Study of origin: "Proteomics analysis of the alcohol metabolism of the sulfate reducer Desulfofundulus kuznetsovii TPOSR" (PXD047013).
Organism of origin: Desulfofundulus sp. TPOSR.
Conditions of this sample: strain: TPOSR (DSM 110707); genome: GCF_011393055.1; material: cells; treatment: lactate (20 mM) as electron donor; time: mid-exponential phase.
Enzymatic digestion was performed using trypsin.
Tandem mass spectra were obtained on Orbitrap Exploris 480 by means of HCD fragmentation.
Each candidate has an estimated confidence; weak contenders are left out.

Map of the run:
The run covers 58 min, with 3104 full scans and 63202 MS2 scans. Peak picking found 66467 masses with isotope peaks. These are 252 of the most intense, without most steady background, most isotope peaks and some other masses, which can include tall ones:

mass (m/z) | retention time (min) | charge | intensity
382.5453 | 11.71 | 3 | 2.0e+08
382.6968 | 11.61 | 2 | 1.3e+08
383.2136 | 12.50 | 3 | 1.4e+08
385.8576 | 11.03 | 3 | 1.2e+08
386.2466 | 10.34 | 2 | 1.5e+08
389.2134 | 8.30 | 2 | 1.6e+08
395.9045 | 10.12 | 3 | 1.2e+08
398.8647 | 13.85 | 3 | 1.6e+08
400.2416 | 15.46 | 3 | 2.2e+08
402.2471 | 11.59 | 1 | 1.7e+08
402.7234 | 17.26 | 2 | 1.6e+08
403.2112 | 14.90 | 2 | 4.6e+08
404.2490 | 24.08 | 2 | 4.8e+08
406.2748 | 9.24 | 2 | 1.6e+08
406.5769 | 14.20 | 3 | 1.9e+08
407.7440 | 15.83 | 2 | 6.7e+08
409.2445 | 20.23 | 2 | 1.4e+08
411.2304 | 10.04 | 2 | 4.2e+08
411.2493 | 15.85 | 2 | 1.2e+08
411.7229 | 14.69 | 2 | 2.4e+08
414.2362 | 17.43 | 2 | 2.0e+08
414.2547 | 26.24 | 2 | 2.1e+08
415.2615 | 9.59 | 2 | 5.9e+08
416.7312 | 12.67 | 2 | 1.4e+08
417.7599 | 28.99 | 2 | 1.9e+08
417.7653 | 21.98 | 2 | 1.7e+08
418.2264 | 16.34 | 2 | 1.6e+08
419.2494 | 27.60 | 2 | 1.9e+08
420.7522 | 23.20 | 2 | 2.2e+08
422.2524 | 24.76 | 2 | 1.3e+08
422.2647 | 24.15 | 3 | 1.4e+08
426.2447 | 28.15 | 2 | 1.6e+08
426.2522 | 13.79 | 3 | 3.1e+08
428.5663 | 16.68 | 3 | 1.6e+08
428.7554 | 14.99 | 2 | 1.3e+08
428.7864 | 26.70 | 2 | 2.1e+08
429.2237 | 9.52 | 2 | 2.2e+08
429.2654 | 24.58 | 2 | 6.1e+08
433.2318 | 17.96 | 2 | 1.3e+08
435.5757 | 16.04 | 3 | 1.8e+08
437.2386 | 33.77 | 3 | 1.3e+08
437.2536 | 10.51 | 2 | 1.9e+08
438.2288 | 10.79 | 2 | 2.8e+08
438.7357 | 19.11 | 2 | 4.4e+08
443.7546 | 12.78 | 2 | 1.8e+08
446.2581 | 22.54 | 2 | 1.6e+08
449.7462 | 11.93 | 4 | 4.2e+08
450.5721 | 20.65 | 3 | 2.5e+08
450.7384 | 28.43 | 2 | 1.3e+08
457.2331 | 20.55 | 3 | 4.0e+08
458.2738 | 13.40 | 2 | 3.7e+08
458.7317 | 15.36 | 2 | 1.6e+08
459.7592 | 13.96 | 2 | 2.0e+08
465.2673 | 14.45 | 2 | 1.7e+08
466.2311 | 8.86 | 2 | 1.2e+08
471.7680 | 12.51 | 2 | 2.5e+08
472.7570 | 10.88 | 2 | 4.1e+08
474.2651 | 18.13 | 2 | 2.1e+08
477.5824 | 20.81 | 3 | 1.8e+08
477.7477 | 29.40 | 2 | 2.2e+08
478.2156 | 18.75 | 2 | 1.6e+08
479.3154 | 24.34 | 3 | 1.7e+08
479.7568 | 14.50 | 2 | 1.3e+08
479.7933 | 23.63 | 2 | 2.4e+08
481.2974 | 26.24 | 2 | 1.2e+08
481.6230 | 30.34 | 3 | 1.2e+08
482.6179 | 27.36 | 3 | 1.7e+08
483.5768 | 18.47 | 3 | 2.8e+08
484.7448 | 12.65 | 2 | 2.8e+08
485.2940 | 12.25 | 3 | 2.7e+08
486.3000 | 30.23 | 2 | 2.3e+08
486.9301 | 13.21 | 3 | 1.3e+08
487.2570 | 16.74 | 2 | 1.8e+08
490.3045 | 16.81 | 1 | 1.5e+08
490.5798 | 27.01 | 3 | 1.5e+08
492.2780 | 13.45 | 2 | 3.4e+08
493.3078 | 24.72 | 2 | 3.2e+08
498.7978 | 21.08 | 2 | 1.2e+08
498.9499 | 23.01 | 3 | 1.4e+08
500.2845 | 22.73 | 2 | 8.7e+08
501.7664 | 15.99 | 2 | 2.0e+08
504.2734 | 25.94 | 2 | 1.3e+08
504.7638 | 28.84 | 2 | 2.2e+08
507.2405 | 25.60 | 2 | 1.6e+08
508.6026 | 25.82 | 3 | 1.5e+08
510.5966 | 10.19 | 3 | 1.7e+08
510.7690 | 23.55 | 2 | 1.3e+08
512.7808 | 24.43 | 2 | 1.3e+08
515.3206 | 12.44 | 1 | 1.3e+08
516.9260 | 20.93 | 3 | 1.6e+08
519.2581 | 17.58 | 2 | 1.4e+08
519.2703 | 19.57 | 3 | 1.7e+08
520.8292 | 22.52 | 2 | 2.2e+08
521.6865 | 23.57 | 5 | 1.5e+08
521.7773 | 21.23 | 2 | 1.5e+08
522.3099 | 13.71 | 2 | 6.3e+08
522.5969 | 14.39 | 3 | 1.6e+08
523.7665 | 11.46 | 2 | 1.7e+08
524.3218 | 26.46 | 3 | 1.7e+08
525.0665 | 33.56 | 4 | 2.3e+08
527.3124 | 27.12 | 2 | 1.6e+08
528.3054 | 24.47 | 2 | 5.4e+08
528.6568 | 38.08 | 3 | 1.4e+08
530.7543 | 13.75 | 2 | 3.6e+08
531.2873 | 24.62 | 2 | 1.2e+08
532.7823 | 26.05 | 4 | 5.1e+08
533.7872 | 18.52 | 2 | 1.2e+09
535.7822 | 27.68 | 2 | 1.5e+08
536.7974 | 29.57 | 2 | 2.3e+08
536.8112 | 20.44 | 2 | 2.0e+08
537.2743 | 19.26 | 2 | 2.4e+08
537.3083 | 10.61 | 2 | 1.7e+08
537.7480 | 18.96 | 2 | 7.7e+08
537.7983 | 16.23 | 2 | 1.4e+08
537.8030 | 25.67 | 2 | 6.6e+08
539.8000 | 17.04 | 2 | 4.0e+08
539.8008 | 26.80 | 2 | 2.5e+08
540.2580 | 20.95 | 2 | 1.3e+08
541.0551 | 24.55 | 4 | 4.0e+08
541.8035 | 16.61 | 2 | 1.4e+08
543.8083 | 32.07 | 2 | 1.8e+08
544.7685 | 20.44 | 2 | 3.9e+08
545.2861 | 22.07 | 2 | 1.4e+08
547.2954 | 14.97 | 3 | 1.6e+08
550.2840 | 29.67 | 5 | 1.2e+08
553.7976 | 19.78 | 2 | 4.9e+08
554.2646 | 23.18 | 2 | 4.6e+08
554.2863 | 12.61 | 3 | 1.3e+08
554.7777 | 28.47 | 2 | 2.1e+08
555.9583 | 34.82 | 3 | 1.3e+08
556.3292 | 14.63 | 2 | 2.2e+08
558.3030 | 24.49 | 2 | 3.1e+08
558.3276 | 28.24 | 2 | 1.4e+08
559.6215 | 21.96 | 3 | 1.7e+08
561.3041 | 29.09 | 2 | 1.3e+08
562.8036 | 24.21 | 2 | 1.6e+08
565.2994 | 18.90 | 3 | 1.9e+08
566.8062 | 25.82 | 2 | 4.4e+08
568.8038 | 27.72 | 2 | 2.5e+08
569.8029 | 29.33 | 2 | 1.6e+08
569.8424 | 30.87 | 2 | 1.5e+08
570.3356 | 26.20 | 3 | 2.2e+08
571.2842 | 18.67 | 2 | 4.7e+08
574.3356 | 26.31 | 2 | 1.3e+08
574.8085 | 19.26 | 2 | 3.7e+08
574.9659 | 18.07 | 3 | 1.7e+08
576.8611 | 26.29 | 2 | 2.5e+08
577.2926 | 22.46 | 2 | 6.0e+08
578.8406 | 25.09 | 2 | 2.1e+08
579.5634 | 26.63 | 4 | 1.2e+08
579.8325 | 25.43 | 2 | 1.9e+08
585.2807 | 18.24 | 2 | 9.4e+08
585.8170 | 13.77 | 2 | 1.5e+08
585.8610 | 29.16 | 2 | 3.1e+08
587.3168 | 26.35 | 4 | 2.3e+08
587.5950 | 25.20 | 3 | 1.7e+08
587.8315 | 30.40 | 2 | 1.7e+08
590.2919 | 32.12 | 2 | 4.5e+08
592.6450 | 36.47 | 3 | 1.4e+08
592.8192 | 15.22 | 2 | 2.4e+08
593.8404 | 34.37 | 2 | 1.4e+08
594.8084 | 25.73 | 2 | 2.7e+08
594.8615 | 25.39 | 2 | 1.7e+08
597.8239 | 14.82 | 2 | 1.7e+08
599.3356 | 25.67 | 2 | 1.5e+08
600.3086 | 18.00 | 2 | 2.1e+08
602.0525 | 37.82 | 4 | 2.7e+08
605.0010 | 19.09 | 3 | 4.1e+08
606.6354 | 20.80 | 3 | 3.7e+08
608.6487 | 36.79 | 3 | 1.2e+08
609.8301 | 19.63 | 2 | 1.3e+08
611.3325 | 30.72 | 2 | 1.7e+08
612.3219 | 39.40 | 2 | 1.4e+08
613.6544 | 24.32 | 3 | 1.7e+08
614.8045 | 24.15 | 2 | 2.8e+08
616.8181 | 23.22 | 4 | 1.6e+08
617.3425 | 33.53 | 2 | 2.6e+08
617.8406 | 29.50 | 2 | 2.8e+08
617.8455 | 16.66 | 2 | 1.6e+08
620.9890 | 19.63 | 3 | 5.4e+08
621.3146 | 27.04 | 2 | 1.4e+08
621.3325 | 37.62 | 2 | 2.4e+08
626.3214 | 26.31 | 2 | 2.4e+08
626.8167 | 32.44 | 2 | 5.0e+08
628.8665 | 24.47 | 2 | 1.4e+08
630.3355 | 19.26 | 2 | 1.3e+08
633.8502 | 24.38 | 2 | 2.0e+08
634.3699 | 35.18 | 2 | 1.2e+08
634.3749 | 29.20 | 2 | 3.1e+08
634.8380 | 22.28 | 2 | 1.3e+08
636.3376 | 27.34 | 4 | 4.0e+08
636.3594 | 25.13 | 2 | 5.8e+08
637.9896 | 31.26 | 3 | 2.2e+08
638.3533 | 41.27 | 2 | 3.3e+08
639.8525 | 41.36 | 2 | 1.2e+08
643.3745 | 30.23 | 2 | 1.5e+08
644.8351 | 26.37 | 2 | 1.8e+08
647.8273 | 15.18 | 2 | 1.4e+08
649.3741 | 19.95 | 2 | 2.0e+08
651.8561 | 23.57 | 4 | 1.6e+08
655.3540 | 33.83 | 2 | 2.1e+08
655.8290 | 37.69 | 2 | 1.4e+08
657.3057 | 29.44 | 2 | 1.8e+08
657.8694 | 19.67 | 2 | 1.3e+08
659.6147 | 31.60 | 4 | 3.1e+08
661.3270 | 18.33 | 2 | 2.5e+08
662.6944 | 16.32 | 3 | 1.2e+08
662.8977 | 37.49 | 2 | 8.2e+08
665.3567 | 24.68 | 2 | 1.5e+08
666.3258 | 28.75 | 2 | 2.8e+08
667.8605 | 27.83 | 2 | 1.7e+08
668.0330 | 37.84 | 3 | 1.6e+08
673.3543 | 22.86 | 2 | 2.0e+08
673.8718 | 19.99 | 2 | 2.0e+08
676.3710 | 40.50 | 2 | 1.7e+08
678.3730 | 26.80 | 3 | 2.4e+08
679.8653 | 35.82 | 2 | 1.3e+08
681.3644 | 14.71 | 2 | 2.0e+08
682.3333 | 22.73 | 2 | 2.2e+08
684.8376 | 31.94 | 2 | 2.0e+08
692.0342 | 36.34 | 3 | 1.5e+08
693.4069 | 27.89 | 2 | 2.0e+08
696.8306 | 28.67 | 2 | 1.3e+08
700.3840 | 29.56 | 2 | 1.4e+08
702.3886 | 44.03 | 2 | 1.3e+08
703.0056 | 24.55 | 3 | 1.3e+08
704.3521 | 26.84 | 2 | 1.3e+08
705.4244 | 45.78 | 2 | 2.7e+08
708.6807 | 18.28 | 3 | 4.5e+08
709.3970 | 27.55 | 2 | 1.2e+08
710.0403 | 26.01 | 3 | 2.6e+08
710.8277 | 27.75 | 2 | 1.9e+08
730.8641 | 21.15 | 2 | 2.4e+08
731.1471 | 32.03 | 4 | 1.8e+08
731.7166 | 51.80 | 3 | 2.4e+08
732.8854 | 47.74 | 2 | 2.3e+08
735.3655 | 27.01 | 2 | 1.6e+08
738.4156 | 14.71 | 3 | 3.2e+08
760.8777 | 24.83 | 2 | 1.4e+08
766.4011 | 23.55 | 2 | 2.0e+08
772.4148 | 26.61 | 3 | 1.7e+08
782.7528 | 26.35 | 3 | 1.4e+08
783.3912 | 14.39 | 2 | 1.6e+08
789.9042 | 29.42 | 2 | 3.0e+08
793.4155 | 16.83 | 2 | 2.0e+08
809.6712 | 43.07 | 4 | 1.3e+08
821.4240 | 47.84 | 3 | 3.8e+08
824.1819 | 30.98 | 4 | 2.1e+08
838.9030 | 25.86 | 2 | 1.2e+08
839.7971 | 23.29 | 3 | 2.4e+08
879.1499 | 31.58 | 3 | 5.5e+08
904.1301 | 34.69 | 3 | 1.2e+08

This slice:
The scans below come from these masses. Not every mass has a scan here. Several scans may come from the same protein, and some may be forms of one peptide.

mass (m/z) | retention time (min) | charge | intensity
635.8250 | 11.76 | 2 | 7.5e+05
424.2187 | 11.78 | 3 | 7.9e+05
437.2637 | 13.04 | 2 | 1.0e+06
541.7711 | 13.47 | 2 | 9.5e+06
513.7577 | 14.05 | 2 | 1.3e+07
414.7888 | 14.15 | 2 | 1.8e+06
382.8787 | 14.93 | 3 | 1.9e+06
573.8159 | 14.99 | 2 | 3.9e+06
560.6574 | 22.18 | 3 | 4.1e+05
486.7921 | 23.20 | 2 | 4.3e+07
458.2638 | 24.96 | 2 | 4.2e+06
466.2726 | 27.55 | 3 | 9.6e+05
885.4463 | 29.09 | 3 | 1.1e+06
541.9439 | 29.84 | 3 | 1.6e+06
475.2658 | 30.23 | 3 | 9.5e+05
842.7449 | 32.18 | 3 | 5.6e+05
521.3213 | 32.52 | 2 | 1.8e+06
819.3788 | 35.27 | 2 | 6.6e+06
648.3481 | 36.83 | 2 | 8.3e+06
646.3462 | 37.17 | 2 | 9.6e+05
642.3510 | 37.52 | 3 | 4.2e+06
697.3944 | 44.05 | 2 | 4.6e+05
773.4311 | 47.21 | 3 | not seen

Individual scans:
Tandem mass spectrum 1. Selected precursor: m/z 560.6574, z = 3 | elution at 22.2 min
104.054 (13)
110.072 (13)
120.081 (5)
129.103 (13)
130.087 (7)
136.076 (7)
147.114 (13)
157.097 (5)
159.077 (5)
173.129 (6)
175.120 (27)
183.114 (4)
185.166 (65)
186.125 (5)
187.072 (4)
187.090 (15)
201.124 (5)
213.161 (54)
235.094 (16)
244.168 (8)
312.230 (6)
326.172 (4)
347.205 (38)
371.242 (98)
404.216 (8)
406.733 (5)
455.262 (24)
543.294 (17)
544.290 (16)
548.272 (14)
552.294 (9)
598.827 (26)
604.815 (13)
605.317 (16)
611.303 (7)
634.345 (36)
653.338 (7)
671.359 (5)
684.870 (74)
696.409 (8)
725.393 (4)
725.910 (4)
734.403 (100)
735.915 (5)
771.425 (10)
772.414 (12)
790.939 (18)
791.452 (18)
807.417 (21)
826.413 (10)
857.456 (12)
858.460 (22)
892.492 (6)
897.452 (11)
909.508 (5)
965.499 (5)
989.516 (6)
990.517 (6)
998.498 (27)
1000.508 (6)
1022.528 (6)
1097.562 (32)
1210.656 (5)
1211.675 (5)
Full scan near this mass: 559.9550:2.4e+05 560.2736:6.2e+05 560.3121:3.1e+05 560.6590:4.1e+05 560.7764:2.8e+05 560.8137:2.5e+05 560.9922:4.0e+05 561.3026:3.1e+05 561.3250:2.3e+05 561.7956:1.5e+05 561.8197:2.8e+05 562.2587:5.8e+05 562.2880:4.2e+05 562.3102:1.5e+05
Leading candidate: VLVTAGGTREPLDPVR
Reliability: 99%
Protein: Coenzyme A biosynthesis bifunctional protein CoaBC (coaBC, A0A1M6BQP6, Desulfofundulus thermosubterraneus)
Ions assigned: y1 (175.120); y3 (371.242); y3++ (186.125); y6 (696.409); y11++ (598.827); y12++ (634.345); y13++ (684.870); y14++ (734.403); y15++ (790.939); b2 (213.161); b3 (312.230); y14-H2O++ (725.393); a2 (185.166); internal GT (159.077); internal VT-CO (173.129); internal VT-H2O (183.114); internal VT (201.124); internal PLD (326.172)

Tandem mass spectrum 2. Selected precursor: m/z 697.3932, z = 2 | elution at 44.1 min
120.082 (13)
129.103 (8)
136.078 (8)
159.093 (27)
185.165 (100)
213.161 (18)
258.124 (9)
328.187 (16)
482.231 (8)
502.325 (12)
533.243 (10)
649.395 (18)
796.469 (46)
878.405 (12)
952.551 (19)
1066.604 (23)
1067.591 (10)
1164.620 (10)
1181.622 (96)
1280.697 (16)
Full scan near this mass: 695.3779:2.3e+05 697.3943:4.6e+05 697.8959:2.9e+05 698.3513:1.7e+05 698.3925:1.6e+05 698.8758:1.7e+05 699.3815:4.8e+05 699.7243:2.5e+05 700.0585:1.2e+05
Leading candidate: IVDNGVFFEILK
Reliability: 99%
Protein: Acetyl-CoA carboxylase, carboxyltransferase component (SAMN02745219_00002, A0A1M6A4P3, Desulfofundulus thermosubterraneus)
Ions assigned: y4 (502.325); y5 (649.395); y6 (796.469); y8 (952.551); y9 (1066.604); y10 (1181.622); y11 (1280.697); b2 (213.161); b3 (328.187); y1-H2O (129.103); y10-NH3 (1164.620); b5-NH3 (482.231); a2 (185.165); F immonium (120.082)

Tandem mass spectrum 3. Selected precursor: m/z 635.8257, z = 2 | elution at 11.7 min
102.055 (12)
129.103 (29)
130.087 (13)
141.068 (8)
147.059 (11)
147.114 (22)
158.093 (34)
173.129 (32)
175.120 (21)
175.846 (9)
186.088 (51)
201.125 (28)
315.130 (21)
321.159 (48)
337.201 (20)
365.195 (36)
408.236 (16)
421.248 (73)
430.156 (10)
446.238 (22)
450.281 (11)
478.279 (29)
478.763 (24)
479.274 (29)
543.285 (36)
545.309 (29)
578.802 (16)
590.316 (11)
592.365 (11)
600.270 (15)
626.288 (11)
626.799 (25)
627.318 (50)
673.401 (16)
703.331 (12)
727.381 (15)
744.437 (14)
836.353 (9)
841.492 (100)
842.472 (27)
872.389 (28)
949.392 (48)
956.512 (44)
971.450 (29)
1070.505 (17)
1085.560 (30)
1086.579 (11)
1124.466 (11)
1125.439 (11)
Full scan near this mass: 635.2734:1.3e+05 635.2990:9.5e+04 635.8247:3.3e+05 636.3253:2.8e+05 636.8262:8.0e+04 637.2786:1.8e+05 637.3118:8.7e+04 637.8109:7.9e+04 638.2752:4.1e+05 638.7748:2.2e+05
Leading candidate: NAEDPAKVAAER
Reliability: 99%
Protein: Acetyl-CoA carboxylase, carboxyltransferase component (SAMN02745219_00002, A0A1M6A4P3, Desulfofundulus thermosubterraneus)
Ions assigned: y1 (175.120); y4 (446.238); y5 (545.309); y6 (673.401); y6++ (337.201); y7 (744.437); y8 (841.492); y8++ (421.248); y9 (956.512); y9++ (478.763); y10 (1085.560); y10++ (543.285); y11++ (578.802); b2 (186.088); b3 (315.130); b4 (430.156); a2 (158.093); precursor-NH3++ (627.318); E immonium (102.055)

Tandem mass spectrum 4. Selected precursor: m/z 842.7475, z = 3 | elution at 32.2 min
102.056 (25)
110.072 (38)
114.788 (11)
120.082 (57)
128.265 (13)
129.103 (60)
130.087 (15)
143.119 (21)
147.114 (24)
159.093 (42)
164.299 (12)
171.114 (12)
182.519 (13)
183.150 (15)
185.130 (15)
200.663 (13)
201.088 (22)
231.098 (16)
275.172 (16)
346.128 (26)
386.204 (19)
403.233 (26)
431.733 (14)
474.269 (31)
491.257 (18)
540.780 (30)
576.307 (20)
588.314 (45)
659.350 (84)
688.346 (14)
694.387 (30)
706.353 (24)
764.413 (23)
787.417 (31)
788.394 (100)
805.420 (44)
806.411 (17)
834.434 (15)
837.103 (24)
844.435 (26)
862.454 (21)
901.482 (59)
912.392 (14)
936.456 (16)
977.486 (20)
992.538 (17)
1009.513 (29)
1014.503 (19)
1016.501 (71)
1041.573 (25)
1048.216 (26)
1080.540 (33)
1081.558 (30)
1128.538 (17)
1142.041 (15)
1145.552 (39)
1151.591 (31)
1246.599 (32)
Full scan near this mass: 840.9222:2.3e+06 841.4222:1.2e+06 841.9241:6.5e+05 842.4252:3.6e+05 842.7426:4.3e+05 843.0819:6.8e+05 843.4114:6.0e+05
Leading candidate: EPHQTLVGFAAETEDLEANAQQK
Reliability: 99%
Protein: Coenzyme A biosynthesis bifunctional protein CoaBC (coaBC, A0A1M6BQP6, Desulfofundulus thermosubterraneus)
Ions assigned: y1 (147.114); y2 (275.172); y3 (403.233); y4 (474.269); y5 (588.314); y6 (659.350); y7 (788.394); y8 (901.482); y9 (1016.501); y10 (1145.552); y11 (1246.599); b6 (706.353); b7 (805.420); b8 (862.454); b8++ (431.733); b9 (1009.513); b10 (1080.540); b10++ (540.780); b11 (1151.591); b11++ (576.307); y1-H2O (129.103); y1-NH3 (130.087); y3-NH3 (386.204); y10-NH3 (1128.538); y21-NH3++ (1142.041); b6-H2O (688.346); b7-H2O (787.417); b8-H2O (844.435); a1 (102.056); internal AE (201.088); internal ET (231.098); internal TED (346.128); H immonium (110.072); F immonium (120.082)

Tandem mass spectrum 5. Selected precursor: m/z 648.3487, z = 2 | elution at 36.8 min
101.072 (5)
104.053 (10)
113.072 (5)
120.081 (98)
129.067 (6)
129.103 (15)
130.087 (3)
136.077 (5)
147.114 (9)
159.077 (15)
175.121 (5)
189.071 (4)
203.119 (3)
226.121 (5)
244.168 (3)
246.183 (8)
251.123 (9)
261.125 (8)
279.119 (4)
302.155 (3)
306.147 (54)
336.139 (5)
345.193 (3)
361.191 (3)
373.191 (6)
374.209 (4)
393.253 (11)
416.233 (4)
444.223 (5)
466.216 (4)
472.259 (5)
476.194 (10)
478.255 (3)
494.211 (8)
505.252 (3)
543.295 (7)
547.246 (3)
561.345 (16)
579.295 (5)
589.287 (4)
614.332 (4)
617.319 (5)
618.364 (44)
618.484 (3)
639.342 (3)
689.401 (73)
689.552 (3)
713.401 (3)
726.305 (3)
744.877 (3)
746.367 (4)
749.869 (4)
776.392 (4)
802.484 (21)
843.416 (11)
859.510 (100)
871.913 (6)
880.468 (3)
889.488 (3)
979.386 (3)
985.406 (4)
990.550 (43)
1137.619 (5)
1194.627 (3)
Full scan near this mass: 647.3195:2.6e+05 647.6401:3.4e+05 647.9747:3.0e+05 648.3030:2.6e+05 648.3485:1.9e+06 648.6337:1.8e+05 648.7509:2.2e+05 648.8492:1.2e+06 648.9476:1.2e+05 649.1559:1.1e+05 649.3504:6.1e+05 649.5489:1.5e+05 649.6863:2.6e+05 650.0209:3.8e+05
Leading candidate: TGFMGIAGPAFVK
Reliability: 99%
Protein: Acetyl-CoA carboxylase, carboxyltransferase component (SAMN02745219_00002, A0A1M6A4P3, Desulfofundulus thermosubterraneus)
Ions assigned: y1 (147.114); y2 (246.183); y3 (393.253); y5 (561.345); y6 (618.364); y7 (689.401); y8 (802.484); y9 (859.510); y10 (990.550); y11 (1137.619); b2 (159.077); b3 (306.147); b5 (494.211); y1-H2O (129.103); y1-NH3 (130.087); b6-H2O (589.287); a5 (466.216); precursor-H2O++ (639.342); internal AG-CO (101.072); internal AG (129.067); internal MG (189.071); internal AGP (226.121); internal FM-CO (251.123); internal FM (279.119); internal MGI (302.155); internal GFM (336.139); internal MGIA (373.191); M immonium (104.053); F immonium (120.081)

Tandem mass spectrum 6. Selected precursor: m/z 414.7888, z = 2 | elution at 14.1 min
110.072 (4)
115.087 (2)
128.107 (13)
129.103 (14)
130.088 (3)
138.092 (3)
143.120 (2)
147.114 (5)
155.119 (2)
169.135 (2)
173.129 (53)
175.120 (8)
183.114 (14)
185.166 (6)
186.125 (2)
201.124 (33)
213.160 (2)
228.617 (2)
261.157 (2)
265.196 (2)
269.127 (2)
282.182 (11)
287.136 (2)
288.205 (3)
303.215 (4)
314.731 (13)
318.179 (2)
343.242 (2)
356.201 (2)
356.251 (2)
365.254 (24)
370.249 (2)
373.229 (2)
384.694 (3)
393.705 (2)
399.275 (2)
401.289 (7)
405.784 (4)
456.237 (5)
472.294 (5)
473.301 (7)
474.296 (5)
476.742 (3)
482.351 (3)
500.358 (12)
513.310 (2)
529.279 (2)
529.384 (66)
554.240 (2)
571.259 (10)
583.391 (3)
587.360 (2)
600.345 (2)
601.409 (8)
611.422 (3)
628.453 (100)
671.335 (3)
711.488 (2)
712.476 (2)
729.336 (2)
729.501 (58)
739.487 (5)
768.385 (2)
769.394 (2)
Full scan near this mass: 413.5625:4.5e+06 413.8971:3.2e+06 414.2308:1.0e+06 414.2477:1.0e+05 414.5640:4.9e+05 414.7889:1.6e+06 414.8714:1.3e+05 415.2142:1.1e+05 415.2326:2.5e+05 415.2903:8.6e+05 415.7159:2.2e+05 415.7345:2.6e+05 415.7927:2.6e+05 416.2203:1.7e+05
Leading candidate: VTVILRK
Reliability: 99%
Protein: Acetyl-CoA carboxylase, carboxyltransferase component (SAMN02745219_00002, A0A1M6A4P3, Desulfofundulus thermosubterraneus)
Ions assigned: y1 (147.114); y2 (303.215); y4 (529.384); y4++ (265.196); y5 (628.453); y5++ (314.731); y6 (729.501); y6++ (365.254); b2 (201.124); y1-H2O (129.103); y1-NH3 (130.088); y3-NH3 (399.275); y5-NH3 (611.422); y6-H2O (711.488); y6-NH3 (712.476); y6-H2O++ (356.251); b2-H2O (183.114); b3-H2O (282.182); a2 (173.129); precursor-H2O++ (405.784); internal VI-CO (185.166); internal VI (213.160); internal VILR (482.351)

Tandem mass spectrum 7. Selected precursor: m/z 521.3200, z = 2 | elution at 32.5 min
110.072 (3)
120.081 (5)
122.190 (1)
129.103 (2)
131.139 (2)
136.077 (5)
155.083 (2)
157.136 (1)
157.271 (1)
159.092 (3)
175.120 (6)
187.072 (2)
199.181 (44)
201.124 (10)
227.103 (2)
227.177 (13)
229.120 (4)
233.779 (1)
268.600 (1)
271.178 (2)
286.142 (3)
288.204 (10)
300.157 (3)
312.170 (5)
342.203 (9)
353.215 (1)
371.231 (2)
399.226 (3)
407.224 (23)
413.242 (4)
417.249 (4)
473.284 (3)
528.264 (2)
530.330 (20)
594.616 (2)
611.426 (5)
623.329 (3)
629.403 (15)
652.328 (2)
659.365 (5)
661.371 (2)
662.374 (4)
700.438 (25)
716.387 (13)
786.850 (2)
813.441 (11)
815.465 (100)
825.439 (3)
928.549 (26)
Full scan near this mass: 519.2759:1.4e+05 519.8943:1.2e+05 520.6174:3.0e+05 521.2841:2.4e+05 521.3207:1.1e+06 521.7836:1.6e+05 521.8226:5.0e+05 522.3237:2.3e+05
Leading candidate: ILDAVIELR
Reliability: 99%
Protein: Coenzyme A biosynthesis bifunctional protein CoaBC (coaBC, A0A1M6BQP6, Desulfofundulus thermosubterraneus)
Ions assigned: y1 (175.120); y2 (288.204); y3 (417.249); y4 (530.330); y5 (629.403); y6 (700.438); y7 (815.465); y8 (928.549); b2 (227.177); b3 (342.203); b4 (413.242); y2-NH3 (271.178); y7-H2O++ (399.226); a2 (199.181); internal DA (187.072); internal LD-CO (201.124); internal LD (229.120); internal DAV (286.142); internal LDA (300.157)

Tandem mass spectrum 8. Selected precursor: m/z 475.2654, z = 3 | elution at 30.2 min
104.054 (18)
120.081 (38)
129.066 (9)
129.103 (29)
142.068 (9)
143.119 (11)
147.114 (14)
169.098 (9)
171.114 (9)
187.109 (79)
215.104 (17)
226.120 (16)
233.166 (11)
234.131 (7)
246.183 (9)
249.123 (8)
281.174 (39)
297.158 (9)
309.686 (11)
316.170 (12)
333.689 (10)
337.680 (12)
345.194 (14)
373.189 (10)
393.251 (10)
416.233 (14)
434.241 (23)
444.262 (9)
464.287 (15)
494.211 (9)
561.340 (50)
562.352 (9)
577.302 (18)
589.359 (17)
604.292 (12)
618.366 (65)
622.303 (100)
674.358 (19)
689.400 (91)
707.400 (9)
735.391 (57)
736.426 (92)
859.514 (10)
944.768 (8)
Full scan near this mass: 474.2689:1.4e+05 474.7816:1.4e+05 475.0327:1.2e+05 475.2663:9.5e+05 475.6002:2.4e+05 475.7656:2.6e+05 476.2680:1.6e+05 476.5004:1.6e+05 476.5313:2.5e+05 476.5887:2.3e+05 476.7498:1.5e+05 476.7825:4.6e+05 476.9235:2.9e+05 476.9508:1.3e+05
Against scan 5, this peptide measures about 128.09 Da heavier. Shared peaks include scan 5's y1, y2, y3, y5, y6, y7 and y9. Moved by the same mass: that scan's b3 to 434.241 (b4 here), b5 to 622.303 (b6 here).
Leading candidate: KTGFMGIAGPAFVK
Reliability: 99%
Protein: Acetyl-CoA carboxylase, carboxyltransferase component (SAMN02745219_00002, A0A1M6A4P3, Desulfofundulus thermosubterraneus)
Ions assigned: y1 (147.114); y2 (246.183); y3 (393.251); y4 (464.287); y5 (561.340); y5++ (281.174); y6 (618.366); y6++ (309.686); y7 (689.400); y9 (859.514); b4 (434.241); b6 (622.303); b7 (735.391); y1-H2O (129.103); b4-H2O (416.233); b6-H2O (604.292); internal AG (129.066); internal GI-CO (143.119); internal PA (169.098); internal GI (171.114); internal AGP (226.120); internal AGPA (297.158); internal MGIA (373.189); M immonium (104.054); F immonium (120.081)

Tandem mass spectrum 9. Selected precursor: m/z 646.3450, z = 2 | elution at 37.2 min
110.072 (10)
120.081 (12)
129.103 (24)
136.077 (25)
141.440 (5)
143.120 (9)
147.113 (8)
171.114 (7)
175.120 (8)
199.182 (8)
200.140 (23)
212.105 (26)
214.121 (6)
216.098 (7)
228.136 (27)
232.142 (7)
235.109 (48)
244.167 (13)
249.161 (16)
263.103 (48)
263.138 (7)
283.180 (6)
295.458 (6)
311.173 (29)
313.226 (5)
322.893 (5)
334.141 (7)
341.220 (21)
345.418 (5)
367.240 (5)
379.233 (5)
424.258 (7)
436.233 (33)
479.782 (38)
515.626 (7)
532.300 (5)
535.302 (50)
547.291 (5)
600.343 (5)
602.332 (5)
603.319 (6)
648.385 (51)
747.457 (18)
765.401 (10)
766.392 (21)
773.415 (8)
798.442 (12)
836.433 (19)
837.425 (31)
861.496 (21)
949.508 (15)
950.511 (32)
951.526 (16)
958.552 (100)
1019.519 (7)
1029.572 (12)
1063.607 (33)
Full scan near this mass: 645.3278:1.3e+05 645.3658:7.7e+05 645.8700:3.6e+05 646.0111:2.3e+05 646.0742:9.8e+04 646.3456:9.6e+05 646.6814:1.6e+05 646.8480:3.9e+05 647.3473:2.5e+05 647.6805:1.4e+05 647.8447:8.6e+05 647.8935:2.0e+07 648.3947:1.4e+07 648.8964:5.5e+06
Leading candidate: DFAPNVIVGFGR
Reliability: 99%
Protein: Acetyl-CoA carboxylase, carboxyltransferase component (SAMN02745219_00002, A0A1M6A4P3, Desulfofundulus thermosubterraneus)
Ions assigned: y1 (175.120); y2 (232.142); y4 (436.233); y5 (535.302); y6 (648.385); y7 (747.457); y8 (861.496); y9 (958.552); y9++ (479.782); b2 (263.103); b3 (334.141); a2 (235.109); internal PN (212.105); internal NV (214.121); internal PNV (311.173); internal PNVI (424.258); F immonium (120.081)

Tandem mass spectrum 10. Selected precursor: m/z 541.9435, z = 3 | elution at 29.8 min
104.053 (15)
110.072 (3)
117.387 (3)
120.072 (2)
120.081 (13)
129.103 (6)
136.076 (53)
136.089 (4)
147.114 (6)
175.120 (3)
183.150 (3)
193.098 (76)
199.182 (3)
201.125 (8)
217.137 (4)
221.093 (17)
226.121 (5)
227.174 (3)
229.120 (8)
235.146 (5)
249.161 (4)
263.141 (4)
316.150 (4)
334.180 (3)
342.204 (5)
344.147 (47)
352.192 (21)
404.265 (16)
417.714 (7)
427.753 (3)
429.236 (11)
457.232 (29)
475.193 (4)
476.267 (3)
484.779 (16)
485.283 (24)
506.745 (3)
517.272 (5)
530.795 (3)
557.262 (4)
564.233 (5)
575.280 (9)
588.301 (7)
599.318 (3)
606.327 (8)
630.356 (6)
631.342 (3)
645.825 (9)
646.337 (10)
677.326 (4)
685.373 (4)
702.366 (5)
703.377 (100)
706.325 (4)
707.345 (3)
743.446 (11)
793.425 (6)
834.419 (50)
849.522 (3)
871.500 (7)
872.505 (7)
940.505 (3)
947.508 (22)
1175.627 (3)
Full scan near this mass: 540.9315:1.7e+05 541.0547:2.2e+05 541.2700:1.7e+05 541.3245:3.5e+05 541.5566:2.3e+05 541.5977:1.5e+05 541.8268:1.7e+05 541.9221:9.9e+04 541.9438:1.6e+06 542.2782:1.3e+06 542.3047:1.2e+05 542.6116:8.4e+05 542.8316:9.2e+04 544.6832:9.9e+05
Leading candidate: GYIDDIIMPSDTRK
Reliability: 99%
Protein: Acetyl-CoA carboxylase, carboxyltransferase component (SAMN02745219_00002, A0A1M6A4P3, Desulfofundulus thermosubterraneus)
Ions assigned: y1 (147.114); y3 (404.265); y5 (606.327); y6 (703.377); y6++ (352.192); y7 (834.419); y7++ (417.714); y8 (947.508); y9++ (530.795); y10 (1175.627); y10++ (588.301); y11++ (645.825); y12++ (702.366); b2 (221.093); b3 (334.180); b5 (564.233); b6 (677.326); y1-H2O (129.103); y6-H2O (685.373); a2 (193.098); internal ID-CO (201.125); internal ID (229.120); internal DII (342.204); internal IDD (344.147); internal IDDI (457.232); M immonium (104.053); Y immonium (136.076)

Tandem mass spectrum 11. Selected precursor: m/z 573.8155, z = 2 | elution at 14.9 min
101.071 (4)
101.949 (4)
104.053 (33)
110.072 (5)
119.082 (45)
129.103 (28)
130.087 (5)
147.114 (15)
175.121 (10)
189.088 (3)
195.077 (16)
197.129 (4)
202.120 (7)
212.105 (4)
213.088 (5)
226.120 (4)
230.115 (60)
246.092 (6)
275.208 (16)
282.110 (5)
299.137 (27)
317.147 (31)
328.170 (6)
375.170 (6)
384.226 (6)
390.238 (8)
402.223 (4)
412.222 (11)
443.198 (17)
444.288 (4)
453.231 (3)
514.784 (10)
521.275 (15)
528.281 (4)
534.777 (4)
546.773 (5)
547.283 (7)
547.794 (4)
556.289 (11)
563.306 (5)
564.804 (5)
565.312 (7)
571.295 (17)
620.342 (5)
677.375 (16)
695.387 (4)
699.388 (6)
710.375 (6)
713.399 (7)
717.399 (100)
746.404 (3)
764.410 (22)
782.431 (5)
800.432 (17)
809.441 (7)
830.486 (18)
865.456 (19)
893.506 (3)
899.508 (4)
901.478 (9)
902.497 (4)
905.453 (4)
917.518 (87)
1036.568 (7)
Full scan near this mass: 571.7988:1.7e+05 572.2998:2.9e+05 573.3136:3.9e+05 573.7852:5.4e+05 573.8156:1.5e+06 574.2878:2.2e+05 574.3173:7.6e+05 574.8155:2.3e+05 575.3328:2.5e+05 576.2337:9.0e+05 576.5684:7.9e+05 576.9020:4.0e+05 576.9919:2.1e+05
Leading candidate: TQSLPVMDKK
Reliability: 99%
Protein: Coenzyme A biosynthesis bifunctional protein CoaBC (coaBC, A0A1M6BQP6, Desulfofundulus thermosubterraneus)
Ions assigned: y1 (147.114); y2 (275.208); y3 (390.238); y4 (521.275); y5 (620.342); y6 (717.399); y7 (830.486); y8 (917.518); b2 (230.115); b3 (317.147); y1-H2O (129.103); y1-NH3 (130.087); y6-H2O (699.388); y8-H2O (899.508); y9-NH3++ (514.784); b2-H2O (212.105); b2-NH3 (213.088); b3-H2O (299.137); b4-H2O (412.222); a2 (202.120); precursor-H2O++ (564.804); internal PV (197.129); internal PVM (328.170); internal MDK (375.170); internal PVMD (443.198); internal PVMDK (571.295); Q immonium (101.071); M immonium (104.053)

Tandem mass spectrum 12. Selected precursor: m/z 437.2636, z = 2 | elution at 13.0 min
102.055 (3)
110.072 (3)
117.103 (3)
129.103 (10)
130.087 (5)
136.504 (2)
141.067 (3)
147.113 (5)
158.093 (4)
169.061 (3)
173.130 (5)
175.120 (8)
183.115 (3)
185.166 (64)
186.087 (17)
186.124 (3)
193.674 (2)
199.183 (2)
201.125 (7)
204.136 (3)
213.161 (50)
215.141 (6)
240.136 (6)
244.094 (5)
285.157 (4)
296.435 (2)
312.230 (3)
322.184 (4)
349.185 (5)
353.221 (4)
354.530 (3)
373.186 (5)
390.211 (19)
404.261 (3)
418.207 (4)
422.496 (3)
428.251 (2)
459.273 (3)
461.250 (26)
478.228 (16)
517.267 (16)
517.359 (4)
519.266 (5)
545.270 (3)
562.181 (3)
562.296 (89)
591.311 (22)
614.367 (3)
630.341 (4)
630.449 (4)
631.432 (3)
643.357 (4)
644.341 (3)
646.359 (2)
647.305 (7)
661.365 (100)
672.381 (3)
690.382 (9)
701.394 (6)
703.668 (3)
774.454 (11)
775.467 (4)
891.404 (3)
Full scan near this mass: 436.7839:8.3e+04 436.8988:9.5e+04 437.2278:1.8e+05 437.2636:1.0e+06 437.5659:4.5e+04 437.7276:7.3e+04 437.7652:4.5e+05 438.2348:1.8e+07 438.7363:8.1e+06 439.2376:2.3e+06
Against scan 1, this peptide measures about 806.44 Da lighter. The peaks in common include that scan's b2, b3 and y1.
Leading candidate: VLVTAGGTR
Reliability: 99%
Protein: Coenzyme A biosynthesis bifunctional protein CoaBC (coaBC, A0A1M6BQP6, Desulfofundulus thermosubterraneus)
Ions assigned: y1 (175.120); y4 (390.211); y5 (461.250); y6 (562.296); y7 (661.365); y8 (774.454); b2 (213.161); b3 (312.230); y1-NH3 (158.093); y4-NH3 (373.186); y6-NH3 (545.270); y7-H2O (643.357); y7-NH3 (644.341); y7-H2O++ (322.184); a2 (185.166); internal VT-CO (173.130); internal VT-H2O (183.115); internal VT (201.125)
Likely interfering peptide: ANVLESSR (2+, m/z 438.24): b2 (186.087); b3 (285.157); y3 (349.185); y4 (478.228); y5 (591.311); y6 (690.382)

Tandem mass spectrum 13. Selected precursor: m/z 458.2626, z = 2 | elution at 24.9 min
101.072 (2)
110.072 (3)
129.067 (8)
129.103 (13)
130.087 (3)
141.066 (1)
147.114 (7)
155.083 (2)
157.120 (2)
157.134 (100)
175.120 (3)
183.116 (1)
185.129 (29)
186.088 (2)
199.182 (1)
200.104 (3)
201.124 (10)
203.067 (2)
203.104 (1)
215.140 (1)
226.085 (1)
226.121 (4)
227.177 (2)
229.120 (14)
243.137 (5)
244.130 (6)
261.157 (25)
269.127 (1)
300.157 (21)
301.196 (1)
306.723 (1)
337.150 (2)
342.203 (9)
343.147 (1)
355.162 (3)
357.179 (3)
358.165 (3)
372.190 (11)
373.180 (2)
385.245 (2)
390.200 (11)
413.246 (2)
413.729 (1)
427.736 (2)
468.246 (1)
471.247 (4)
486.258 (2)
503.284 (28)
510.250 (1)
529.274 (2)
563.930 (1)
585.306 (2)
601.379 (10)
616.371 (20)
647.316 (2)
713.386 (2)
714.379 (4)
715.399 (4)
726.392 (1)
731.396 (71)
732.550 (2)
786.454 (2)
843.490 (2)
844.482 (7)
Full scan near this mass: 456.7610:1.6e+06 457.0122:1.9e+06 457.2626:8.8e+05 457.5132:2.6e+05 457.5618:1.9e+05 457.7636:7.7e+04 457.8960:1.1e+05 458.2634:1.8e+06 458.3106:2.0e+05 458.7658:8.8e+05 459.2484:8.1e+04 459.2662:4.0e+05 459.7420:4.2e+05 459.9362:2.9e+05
Leading candidate: ALDILENK
Reliability: 99%
Protein: Acetyl-CoA carboxylase, carboxyltransferase component (SAMN02745219_00002, A0A1M6A4P3, Desulfofundulus thermosubterraneus)
Ions assigned: y1 (147.114); y2 (261.157); y3 (390.200); y4 (503.284); y5 (616.371); y6 (731.396); y7 (844.482); b2 (185.129); b3 (300.157); b4 (413.246); y1-H2O (129.103); y1-NH3 (130.087); y2-NH3 (244.130); y3-H2O (372.190); y4-NH3 (486.258); y6-H2O (713.386); a2 (157.134); a4 (385.245); internal IL-CO (199.182); internal LD-CO (201.124); internal LE-CO (215.140); internal IL (227.177); internal LD (229.120); internal LE (243.137); internal LDI (342.203); internal LEN (357.179); internal DILE (471.247)

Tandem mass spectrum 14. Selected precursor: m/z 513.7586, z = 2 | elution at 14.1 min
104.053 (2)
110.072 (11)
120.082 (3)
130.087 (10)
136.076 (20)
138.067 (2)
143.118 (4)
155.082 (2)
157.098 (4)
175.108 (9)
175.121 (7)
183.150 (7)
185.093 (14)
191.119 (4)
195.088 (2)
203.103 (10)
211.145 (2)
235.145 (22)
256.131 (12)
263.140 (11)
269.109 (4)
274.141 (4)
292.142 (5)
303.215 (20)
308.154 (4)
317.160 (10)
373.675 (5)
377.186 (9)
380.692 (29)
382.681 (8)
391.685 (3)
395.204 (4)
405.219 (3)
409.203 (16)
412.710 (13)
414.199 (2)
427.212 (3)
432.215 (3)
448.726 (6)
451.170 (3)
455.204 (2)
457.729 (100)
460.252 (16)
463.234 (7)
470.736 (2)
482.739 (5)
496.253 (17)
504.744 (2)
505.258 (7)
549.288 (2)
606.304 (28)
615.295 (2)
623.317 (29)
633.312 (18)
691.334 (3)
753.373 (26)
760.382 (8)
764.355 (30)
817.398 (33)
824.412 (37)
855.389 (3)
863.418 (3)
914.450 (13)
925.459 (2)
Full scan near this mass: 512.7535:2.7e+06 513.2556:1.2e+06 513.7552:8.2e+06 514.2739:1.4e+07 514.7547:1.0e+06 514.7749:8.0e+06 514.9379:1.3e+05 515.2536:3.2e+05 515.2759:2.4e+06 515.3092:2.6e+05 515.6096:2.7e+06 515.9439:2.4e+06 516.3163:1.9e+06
Leading candidate: TTAFGMDKR
Reliability: 99%
Protein: Acetyl-CoA carboxylase, carboxyltransferase component (SAMN02745219_00002, A0A1M6A4P3, Desulfofundulus thermosubterraneus)
Ions assigned: y1 (175.121); y2 (303.215); y4 (549.288); y5 (606.304); y6 (753.373); y6++ (377.186); y7 (824.412); y7++ (412.710); y8 (925.459); y8++ (463.234); b2 (203.103); b3 (274.141); b2-H2O (185.093); b3-H2O (256.131); a2 (175.108); internal FGMD (451.170); M immonium (104.053); F immonium (120.082)
Likely interfering peptide: LPGHYGVER (2+, m/z 514.27): b2 (211.145); y4 (460.252); y5 (623.317); y6 (760.382); y7 (817.398); y8 (914.450)

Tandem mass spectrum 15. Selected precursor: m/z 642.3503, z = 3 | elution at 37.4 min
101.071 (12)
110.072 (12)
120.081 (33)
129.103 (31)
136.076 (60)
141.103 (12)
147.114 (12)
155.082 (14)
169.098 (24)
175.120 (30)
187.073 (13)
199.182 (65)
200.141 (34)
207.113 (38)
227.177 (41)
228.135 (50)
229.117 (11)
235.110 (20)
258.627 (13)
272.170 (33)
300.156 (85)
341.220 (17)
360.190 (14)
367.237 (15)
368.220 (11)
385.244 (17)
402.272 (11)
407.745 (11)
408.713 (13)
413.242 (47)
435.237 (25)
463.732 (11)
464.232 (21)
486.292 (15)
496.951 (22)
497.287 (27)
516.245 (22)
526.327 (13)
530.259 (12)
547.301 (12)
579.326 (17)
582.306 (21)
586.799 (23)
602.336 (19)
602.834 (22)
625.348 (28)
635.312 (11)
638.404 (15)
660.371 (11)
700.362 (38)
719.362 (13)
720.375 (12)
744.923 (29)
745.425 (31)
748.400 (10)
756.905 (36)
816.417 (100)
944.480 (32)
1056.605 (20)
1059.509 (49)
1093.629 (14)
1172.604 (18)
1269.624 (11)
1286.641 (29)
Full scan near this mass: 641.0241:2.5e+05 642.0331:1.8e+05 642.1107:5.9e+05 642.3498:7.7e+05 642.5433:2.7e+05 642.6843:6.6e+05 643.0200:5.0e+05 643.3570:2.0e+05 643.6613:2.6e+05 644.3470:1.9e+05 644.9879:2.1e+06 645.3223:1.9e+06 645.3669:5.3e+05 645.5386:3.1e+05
Leading candidate: ADIILINLDQPHFYPR
Reliability: 99%
Protein: 5-methylthioadenosine/S-adenosylhomocysteine deaminase (mtaD, A0A1M6EJ89, Desulfofundulus thermosubterraneus)
Ions assigned: y1 (175.120); y2 (272.170); y3 (435.237); y4 (582.306); y5 (719.362); y5++ (360.190); y6 (816.417); y6++ (408.713); y7 (944.480); y8 (1059.509); y8++ (530.259); y9++ (586.799); y10 (1286.641); y11++ (700.362); y12++ (756.905); b2 (187.073); b3 (300.156); b4 (413.242); b5 (526.327); y7-NH3++ (464.232); y10-NH3++ (635.312); y12-NH3++ (748.400); a4 (385.244); internal II-CO (199.182); internal IN-CO (200.141); internal II (227.177); internal IN (228.135); internal DI (229.117); internal LIN (341.220); Q immonium (101.071); H immonium (110.072); F immonium (120.081); Y immonium (136.076)

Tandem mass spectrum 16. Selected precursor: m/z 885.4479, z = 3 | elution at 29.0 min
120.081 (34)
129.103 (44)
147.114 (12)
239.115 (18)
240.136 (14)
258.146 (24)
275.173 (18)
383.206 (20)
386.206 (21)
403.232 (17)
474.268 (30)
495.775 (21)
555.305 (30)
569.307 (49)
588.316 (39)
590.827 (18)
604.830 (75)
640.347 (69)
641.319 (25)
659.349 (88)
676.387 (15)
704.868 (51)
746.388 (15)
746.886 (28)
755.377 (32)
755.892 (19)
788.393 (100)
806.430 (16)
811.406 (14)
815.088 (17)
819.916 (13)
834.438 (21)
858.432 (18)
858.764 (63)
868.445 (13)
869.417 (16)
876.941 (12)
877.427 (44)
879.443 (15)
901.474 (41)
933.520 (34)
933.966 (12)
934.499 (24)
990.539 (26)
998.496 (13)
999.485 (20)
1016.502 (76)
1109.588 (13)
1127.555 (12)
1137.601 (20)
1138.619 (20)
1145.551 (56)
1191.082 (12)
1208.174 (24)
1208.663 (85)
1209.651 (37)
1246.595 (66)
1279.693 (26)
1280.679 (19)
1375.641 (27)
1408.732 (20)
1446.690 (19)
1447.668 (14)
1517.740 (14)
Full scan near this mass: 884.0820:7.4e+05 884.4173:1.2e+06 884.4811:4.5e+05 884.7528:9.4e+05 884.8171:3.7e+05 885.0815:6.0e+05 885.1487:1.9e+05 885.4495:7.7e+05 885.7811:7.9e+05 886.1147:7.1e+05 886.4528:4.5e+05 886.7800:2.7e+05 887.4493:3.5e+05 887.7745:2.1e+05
Against scan 4, the neutral mass is about 128.10 Da heavier. The peaks in common include that scan's y4, y5, y6, y7, y8, y9, y10 and y11. Moved by the same mass, divided by the ion's charge: scan 4's b6 to 834.438 (b7 here), b7 to 933.520 (b8 here), b8 to 990.539 (b9 here), b8++ to 495.775 (b9++ here), b9 to 1137.601 (b10 here).
Leading candidate: KEPHQTLVGFAAETEDLEANAQQK
Reliability: 99%
Protein: Coenzyme A biosynthesis bifunctional protein CoaBC (coaBC, A0A1M6BQP6, Desulfofundulus thermosubterraneus)
Ions assigned: y1 (147.114); y2 (275.173); y3 (403.232); y4 (474.268); y5 (588.316); y6 (659.349); y7 (788.393); y8 (901.474); y9 (1016.502); y10 (1145.551); y11 (1246.595); y12 (1375.641); y13 (1446.690); b2 (258.146); b7 (834.438); b8 (933.520); b9 (990.539); b9++ (495.775); b10 (1137.601); b10++ (569.307); b11 (1208.663); b11++ (604.830); b12 (1279.693); b12++ (640.347); b13 (1408.732); b13++ (704.868); b15++ (819.916); b16++ (877.427); b17++ (933.966); b18++ (998.496); y1-H2O (129.103); y3-NH3 (386.206); y9-NH3 (999.485); y10-H2O (1127.555); b2-H2O (240.136); b14-H2O++ (746.388); b14-NH3++ (746.886); b15-NH3++ (811.406); precursor-H2O+++ (879.443); F immonium (120.081)

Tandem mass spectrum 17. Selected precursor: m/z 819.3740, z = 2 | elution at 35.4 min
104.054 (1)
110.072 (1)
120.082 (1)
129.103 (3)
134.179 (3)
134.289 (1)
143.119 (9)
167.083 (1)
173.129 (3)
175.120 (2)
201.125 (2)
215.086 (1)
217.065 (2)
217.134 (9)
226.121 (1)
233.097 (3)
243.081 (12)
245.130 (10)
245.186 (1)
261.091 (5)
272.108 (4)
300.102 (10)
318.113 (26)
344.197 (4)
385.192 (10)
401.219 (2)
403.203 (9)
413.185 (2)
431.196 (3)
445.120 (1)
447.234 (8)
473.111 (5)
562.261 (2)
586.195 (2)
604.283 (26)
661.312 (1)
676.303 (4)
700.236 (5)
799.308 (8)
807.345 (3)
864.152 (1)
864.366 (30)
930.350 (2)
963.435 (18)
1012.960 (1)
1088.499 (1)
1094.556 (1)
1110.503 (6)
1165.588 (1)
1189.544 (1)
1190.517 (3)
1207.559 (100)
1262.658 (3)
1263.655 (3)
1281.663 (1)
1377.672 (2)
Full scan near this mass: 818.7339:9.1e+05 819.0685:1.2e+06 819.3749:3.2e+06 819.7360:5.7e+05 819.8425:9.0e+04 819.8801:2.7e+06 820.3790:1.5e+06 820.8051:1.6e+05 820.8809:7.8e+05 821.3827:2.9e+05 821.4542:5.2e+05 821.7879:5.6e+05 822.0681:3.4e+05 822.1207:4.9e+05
Leading candidate: EMGIPFVGMNDSGGAR
Reliability: 90%
Protein: Acetyl-CoA carboxylase, carboxyltransferase component (SAMN02745219_00002, A0A1M6A4P3, Desulfofundulus thermosubterraneus)
Ions assigned: y1 (175.120); y5 (447.234); y6 (562.261); y7 (676.303); y8 (807.345); y9 (864.366); y10 (963.435); y11 (1110.503); y12 (1207.559); y12++ (604.283); y14 (1377.672); b2 (261.091); b3 (318.113); b4 (431.196); y12-H2O (1189.544); b2-H2O (243.081); b3-H2O (300.102); b4-H2O (413.185); a2 (233.097); a4 (403.203); internal PF-CO (217.134); internal PF (245.130); internal PFV (344.197); internal PFVG (401.219); M immonium (104.054); F immonium (120.082)

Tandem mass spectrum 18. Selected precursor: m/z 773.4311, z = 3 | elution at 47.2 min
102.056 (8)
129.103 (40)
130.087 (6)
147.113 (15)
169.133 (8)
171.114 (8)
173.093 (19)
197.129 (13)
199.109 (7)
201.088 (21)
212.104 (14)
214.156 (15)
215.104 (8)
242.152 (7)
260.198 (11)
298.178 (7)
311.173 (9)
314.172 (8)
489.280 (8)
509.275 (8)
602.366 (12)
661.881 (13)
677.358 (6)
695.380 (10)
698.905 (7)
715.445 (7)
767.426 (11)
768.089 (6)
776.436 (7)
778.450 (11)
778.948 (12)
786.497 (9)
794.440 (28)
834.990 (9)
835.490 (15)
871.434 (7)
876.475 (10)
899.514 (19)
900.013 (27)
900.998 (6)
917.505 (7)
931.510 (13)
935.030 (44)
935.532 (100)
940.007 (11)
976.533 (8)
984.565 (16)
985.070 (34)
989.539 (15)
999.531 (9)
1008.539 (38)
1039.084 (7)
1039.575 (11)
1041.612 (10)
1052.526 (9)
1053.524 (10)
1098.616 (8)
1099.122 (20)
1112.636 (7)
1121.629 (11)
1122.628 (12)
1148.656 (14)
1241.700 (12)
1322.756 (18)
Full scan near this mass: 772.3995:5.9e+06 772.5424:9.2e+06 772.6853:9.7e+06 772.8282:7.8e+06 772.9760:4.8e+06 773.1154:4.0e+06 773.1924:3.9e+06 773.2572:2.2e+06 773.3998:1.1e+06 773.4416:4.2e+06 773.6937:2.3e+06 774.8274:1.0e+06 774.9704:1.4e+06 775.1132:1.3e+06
Leading candidate: none found

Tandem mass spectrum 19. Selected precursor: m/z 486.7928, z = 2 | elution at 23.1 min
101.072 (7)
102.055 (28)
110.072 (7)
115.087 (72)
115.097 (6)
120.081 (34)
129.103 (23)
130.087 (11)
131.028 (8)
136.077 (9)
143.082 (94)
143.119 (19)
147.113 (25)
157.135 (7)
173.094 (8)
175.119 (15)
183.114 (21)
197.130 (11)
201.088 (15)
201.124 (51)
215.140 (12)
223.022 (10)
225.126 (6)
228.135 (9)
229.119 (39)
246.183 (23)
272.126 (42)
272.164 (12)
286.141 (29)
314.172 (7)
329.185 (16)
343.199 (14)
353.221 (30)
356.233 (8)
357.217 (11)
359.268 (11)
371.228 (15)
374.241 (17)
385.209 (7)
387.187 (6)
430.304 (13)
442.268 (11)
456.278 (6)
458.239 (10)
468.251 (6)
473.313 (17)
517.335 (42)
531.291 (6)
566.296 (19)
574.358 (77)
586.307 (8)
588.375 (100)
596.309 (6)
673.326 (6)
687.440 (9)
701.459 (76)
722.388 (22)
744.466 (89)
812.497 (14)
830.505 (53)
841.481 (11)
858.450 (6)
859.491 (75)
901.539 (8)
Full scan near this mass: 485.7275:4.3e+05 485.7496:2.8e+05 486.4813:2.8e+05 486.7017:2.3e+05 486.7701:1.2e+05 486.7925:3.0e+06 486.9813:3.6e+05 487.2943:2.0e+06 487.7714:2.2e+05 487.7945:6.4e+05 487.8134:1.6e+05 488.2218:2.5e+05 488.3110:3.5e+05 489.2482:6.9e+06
Leading candidate: AAELASALVK
Reliability: 99%
Protein: Coenzyme A biosynthesis bifunctional protein CoaBC (coaBC, A0A1M6BQP6, Desulfofundulus thermosubterraneus)
Ions assigned: y1 (147.113); y2 (246.183); y3 (359.268); y4 (430.304); y5 (517.335); y6 (588.375); y7 (701.459); y8 (830.505); y9 (901.539); b2 (143.082); b3 (272.126); b4 (385.209); y1-H2O (129.103); y1-NH3 (130.087); y8-H2O (812.497); y9-H2O++ (442.268); b7-H2O (596.309); a2 (115.087); a4 (357.217); internal AE-CO (173.094); internal AE (201.088); internal LAS (272.164); internal AEL (314.172); internal LASA (343.199); internal SALV (371.228); E immonium (102.055)

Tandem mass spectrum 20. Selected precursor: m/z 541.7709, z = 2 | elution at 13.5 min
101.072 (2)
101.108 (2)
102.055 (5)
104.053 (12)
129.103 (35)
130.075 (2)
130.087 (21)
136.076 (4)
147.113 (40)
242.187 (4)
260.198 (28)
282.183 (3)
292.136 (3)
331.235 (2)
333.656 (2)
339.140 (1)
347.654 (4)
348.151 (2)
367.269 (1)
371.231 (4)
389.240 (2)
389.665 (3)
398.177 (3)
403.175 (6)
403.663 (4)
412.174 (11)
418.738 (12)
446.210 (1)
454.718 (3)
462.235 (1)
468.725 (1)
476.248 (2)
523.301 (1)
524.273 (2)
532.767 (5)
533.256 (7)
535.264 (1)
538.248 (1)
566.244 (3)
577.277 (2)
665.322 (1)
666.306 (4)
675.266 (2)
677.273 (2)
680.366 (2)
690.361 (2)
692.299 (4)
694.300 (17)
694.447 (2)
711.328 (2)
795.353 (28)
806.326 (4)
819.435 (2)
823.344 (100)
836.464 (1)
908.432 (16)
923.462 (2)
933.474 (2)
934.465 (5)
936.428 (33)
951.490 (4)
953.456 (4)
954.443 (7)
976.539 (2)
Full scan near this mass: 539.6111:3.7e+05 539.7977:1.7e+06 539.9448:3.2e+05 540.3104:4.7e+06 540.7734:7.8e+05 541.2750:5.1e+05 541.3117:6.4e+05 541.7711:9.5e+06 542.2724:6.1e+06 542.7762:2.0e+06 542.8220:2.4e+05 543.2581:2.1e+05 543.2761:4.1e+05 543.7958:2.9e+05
Leading candidate: MDRYQELK
Reliability: 99%
Protein: Acetyl-CoA carboxylase, carboxyltransferase component (SAMN02745219_00002, A0A1M6A4P3, Desulfofundulus thermosubterraneus)
Ions assigned: y1 (147.113); y2 (260.198); y3 (389.240); y5 (680.366); y6 (836.464); y6++ (418.738); y7 (951.490); y7++ (476.248); b3 (403.175); b4 (566.244); b5 (694.300); b5++ (347.654); b6 (823.344); b6++ (412.174); b7 (936.428); y1-H2O (129.103); y1-NH3 (130.087); y2-H2O (242.187); y3-H2O (371.231); y6-NH3 (819.435); y7-H2O (933.474); y7-NH3 (934.465); b5-NH3 (677.273); b5-NH3++ (339.140); b6-NH3 (806.326); b6-NH3++ (403.663); a4 (538.248); a5 (666.306); a6 (795.353); a7 (908.432); precursor-H2O++ (532.767); precursor-NH3++ (533.256); internal RYQE (577.277); Q immonium (101.072); K immonium (101.108); E immonium (102.055); M immonium (104.053); Y immonium (136.076)

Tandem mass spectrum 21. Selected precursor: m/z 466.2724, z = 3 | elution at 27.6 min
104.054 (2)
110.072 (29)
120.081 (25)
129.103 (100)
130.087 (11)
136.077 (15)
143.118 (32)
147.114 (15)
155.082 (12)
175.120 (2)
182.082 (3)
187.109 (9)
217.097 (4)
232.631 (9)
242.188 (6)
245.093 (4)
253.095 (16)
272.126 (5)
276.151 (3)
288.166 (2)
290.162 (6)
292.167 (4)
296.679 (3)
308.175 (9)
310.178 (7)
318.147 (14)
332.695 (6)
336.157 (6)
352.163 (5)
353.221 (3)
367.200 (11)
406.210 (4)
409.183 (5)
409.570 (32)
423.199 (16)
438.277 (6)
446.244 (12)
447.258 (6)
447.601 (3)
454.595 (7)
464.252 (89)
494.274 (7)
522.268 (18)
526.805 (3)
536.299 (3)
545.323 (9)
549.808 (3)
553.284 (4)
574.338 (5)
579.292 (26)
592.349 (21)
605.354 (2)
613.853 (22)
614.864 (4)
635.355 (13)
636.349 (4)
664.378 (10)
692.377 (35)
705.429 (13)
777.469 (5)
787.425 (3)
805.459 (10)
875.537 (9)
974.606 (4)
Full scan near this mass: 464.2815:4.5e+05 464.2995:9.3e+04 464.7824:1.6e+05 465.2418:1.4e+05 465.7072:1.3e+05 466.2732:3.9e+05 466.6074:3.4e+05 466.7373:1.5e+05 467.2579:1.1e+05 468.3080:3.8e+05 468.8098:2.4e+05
Leading candidate: GLHDVGLLKPGYK
Reliability: 99%
Protein: 5-methylthioadenosine/S-adenosylhomocysteine deaminase (mtaD, A0A1M6EJ89, Desulfofundulus thermosubterraneus)
Ions assigned: y1 (147.114); y2 (310.178); y3 (367.200); y4 (464.252); y4++ (232.631); y5 (592.349); y5++ (296.679); y6 (705.429); y6++ (353.221); y8 (875.537); y8++ (438.277); y9 (974.606); y10++ (545.323); y11++ (613.853); y11+++ (409.570); b3 (308.175); b4 (423.199); b5 (522.268); b6 (579.292); b7 (692.377); b8 (805.459); y1-H2O (129.103); y1-NH3 (130.087); y2-H2O (292.167); y4-H2O (446.244); y5-NH3++ (288.166); b3-H2O (290.162); a2 (143.118); a5 (494.274); a7 (664.378); a8 (777.469); internal PG (155.082); internal LK (242.188); internal HD (253.095); internal DVG (272.126); internal PGY (318.147); internal HDV (352.163); internal HDVG (409.183); H immonium (110.072); Y immonium (136.077)

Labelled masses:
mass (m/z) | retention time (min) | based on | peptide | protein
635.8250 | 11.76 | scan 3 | NAEDPAKVAAER | Acetyl-CoA carboxylase, carboxyltransferase component (A0A1M6A4P3)
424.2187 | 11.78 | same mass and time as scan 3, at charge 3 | NAEDPAKVAAER | Acetyl-CoA carboxylase, carboxyltransferase component (A0A1M6A4P3)
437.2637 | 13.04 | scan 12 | VLVTAGGTR | coaBC
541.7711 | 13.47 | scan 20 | MDRYQELK | Acetyl-CoA carboxylase, carboxyltransferase component (A0A1M6A4P3)
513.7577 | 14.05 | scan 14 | TTAFGMDKR | Acetyl-CoA carboxylase, carboxyltransferase component (A0A1M6A4P3)
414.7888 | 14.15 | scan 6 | VTVILRK | Acetyl-CoA carboxylase, carboxyltransferase component (A0A1M6A4P3)
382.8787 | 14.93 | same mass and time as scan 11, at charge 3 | TQSLPVMDKK | coaBC
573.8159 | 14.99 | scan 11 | TQSLPVMDKK | coaBC
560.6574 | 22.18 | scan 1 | VLVTAGGTREPLDPVR | coaBC
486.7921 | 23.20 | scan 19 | AAELASALVK | coaBC
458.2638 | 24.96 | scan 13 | ALDILENK | Acetyl-CoA carboxylase, carboxyltransferase component (A0A1M6A4P3)
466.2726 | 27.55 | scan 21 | GLHDVGLLKPGYK | mtaD
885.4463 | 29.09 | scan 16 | KEPHQTLVGFAAETEDLEANAQQK | coaBC
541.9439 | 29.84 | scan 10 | GYIDDIIMPSDTRK | Acetyl-CoA carboxylase, carboxyltransferase component (A0A1M6A4P3)
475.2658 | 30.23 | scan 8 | KTGFMGIAGPAFVK | Acetyl-CoA carboxylase, carboxyltransferase component (A0A1M6A4P3)
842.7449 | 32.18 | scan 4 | EPHQTLVGFAAETEDLEANAQQK | coaBC
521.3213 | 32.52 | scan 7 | ILDAVIELR | coaBC
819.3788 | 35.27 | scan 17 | EMGIPFVGMNDSGGAR | Acetyl-CoA carboxylase, carboxyltransferase component (A0A1M6A4P3)
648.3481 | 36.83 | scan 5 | TGFMGIAGPAFVK | Acetyl-CoA carboxylase, carboxyltransferase component (A0A1M6A4P3)
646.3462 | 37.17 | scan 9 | DFAPNVIVGFGR | Acetyl-CoA carboxylase, carboxyltransferase component (A0A1M6A4P3)
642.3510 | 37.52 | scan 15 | ADIILINLDQPHFYPR | mtaD
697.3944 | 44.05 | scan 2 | IVDNGVFFEILK | Acetyl-CoA carboxylase, carboxyltransferase component (A0A1M6A4P3)
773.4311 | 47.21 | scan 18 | unknown | -

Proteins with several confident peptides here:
- Scans 1, 4, 7, 11, 12, 16 and 19: 7 peptides of Coenzyme A biosynthesis bifunctional protein CoaBC (coaBC, A0A1M6BQP6, Desulfofundulus thermosubterraneus). These scans cover residues 20-29, 190-205, 314-337, 374-383 and 389-397 of its 402 residues.
- Scans 2, 3, 5, 6, 8, 9, 10, 13, 14, 17 and 20: 11 peptides of Acetyl-CoA carboxylase, carboxyltransferase component (SAMN02745219_00002, A0A1M6A4P3, Desulfofundulus thermosubterraneus). These scans cover residues 1-8, 58-66, 116-131, 185-198, 289-312, 393-399, 445-456, 474-487 and 492-499 of its 513 residues.
- Scans 15 and 21: 2 peptides of 5-methylthioadenosine/S-adenosylhomocysteine deaminase (mtaD, A0A1M6EJ89, Desulfofundulus thermosubterraneus). These scans cover residues 349-377 of its 433 residues.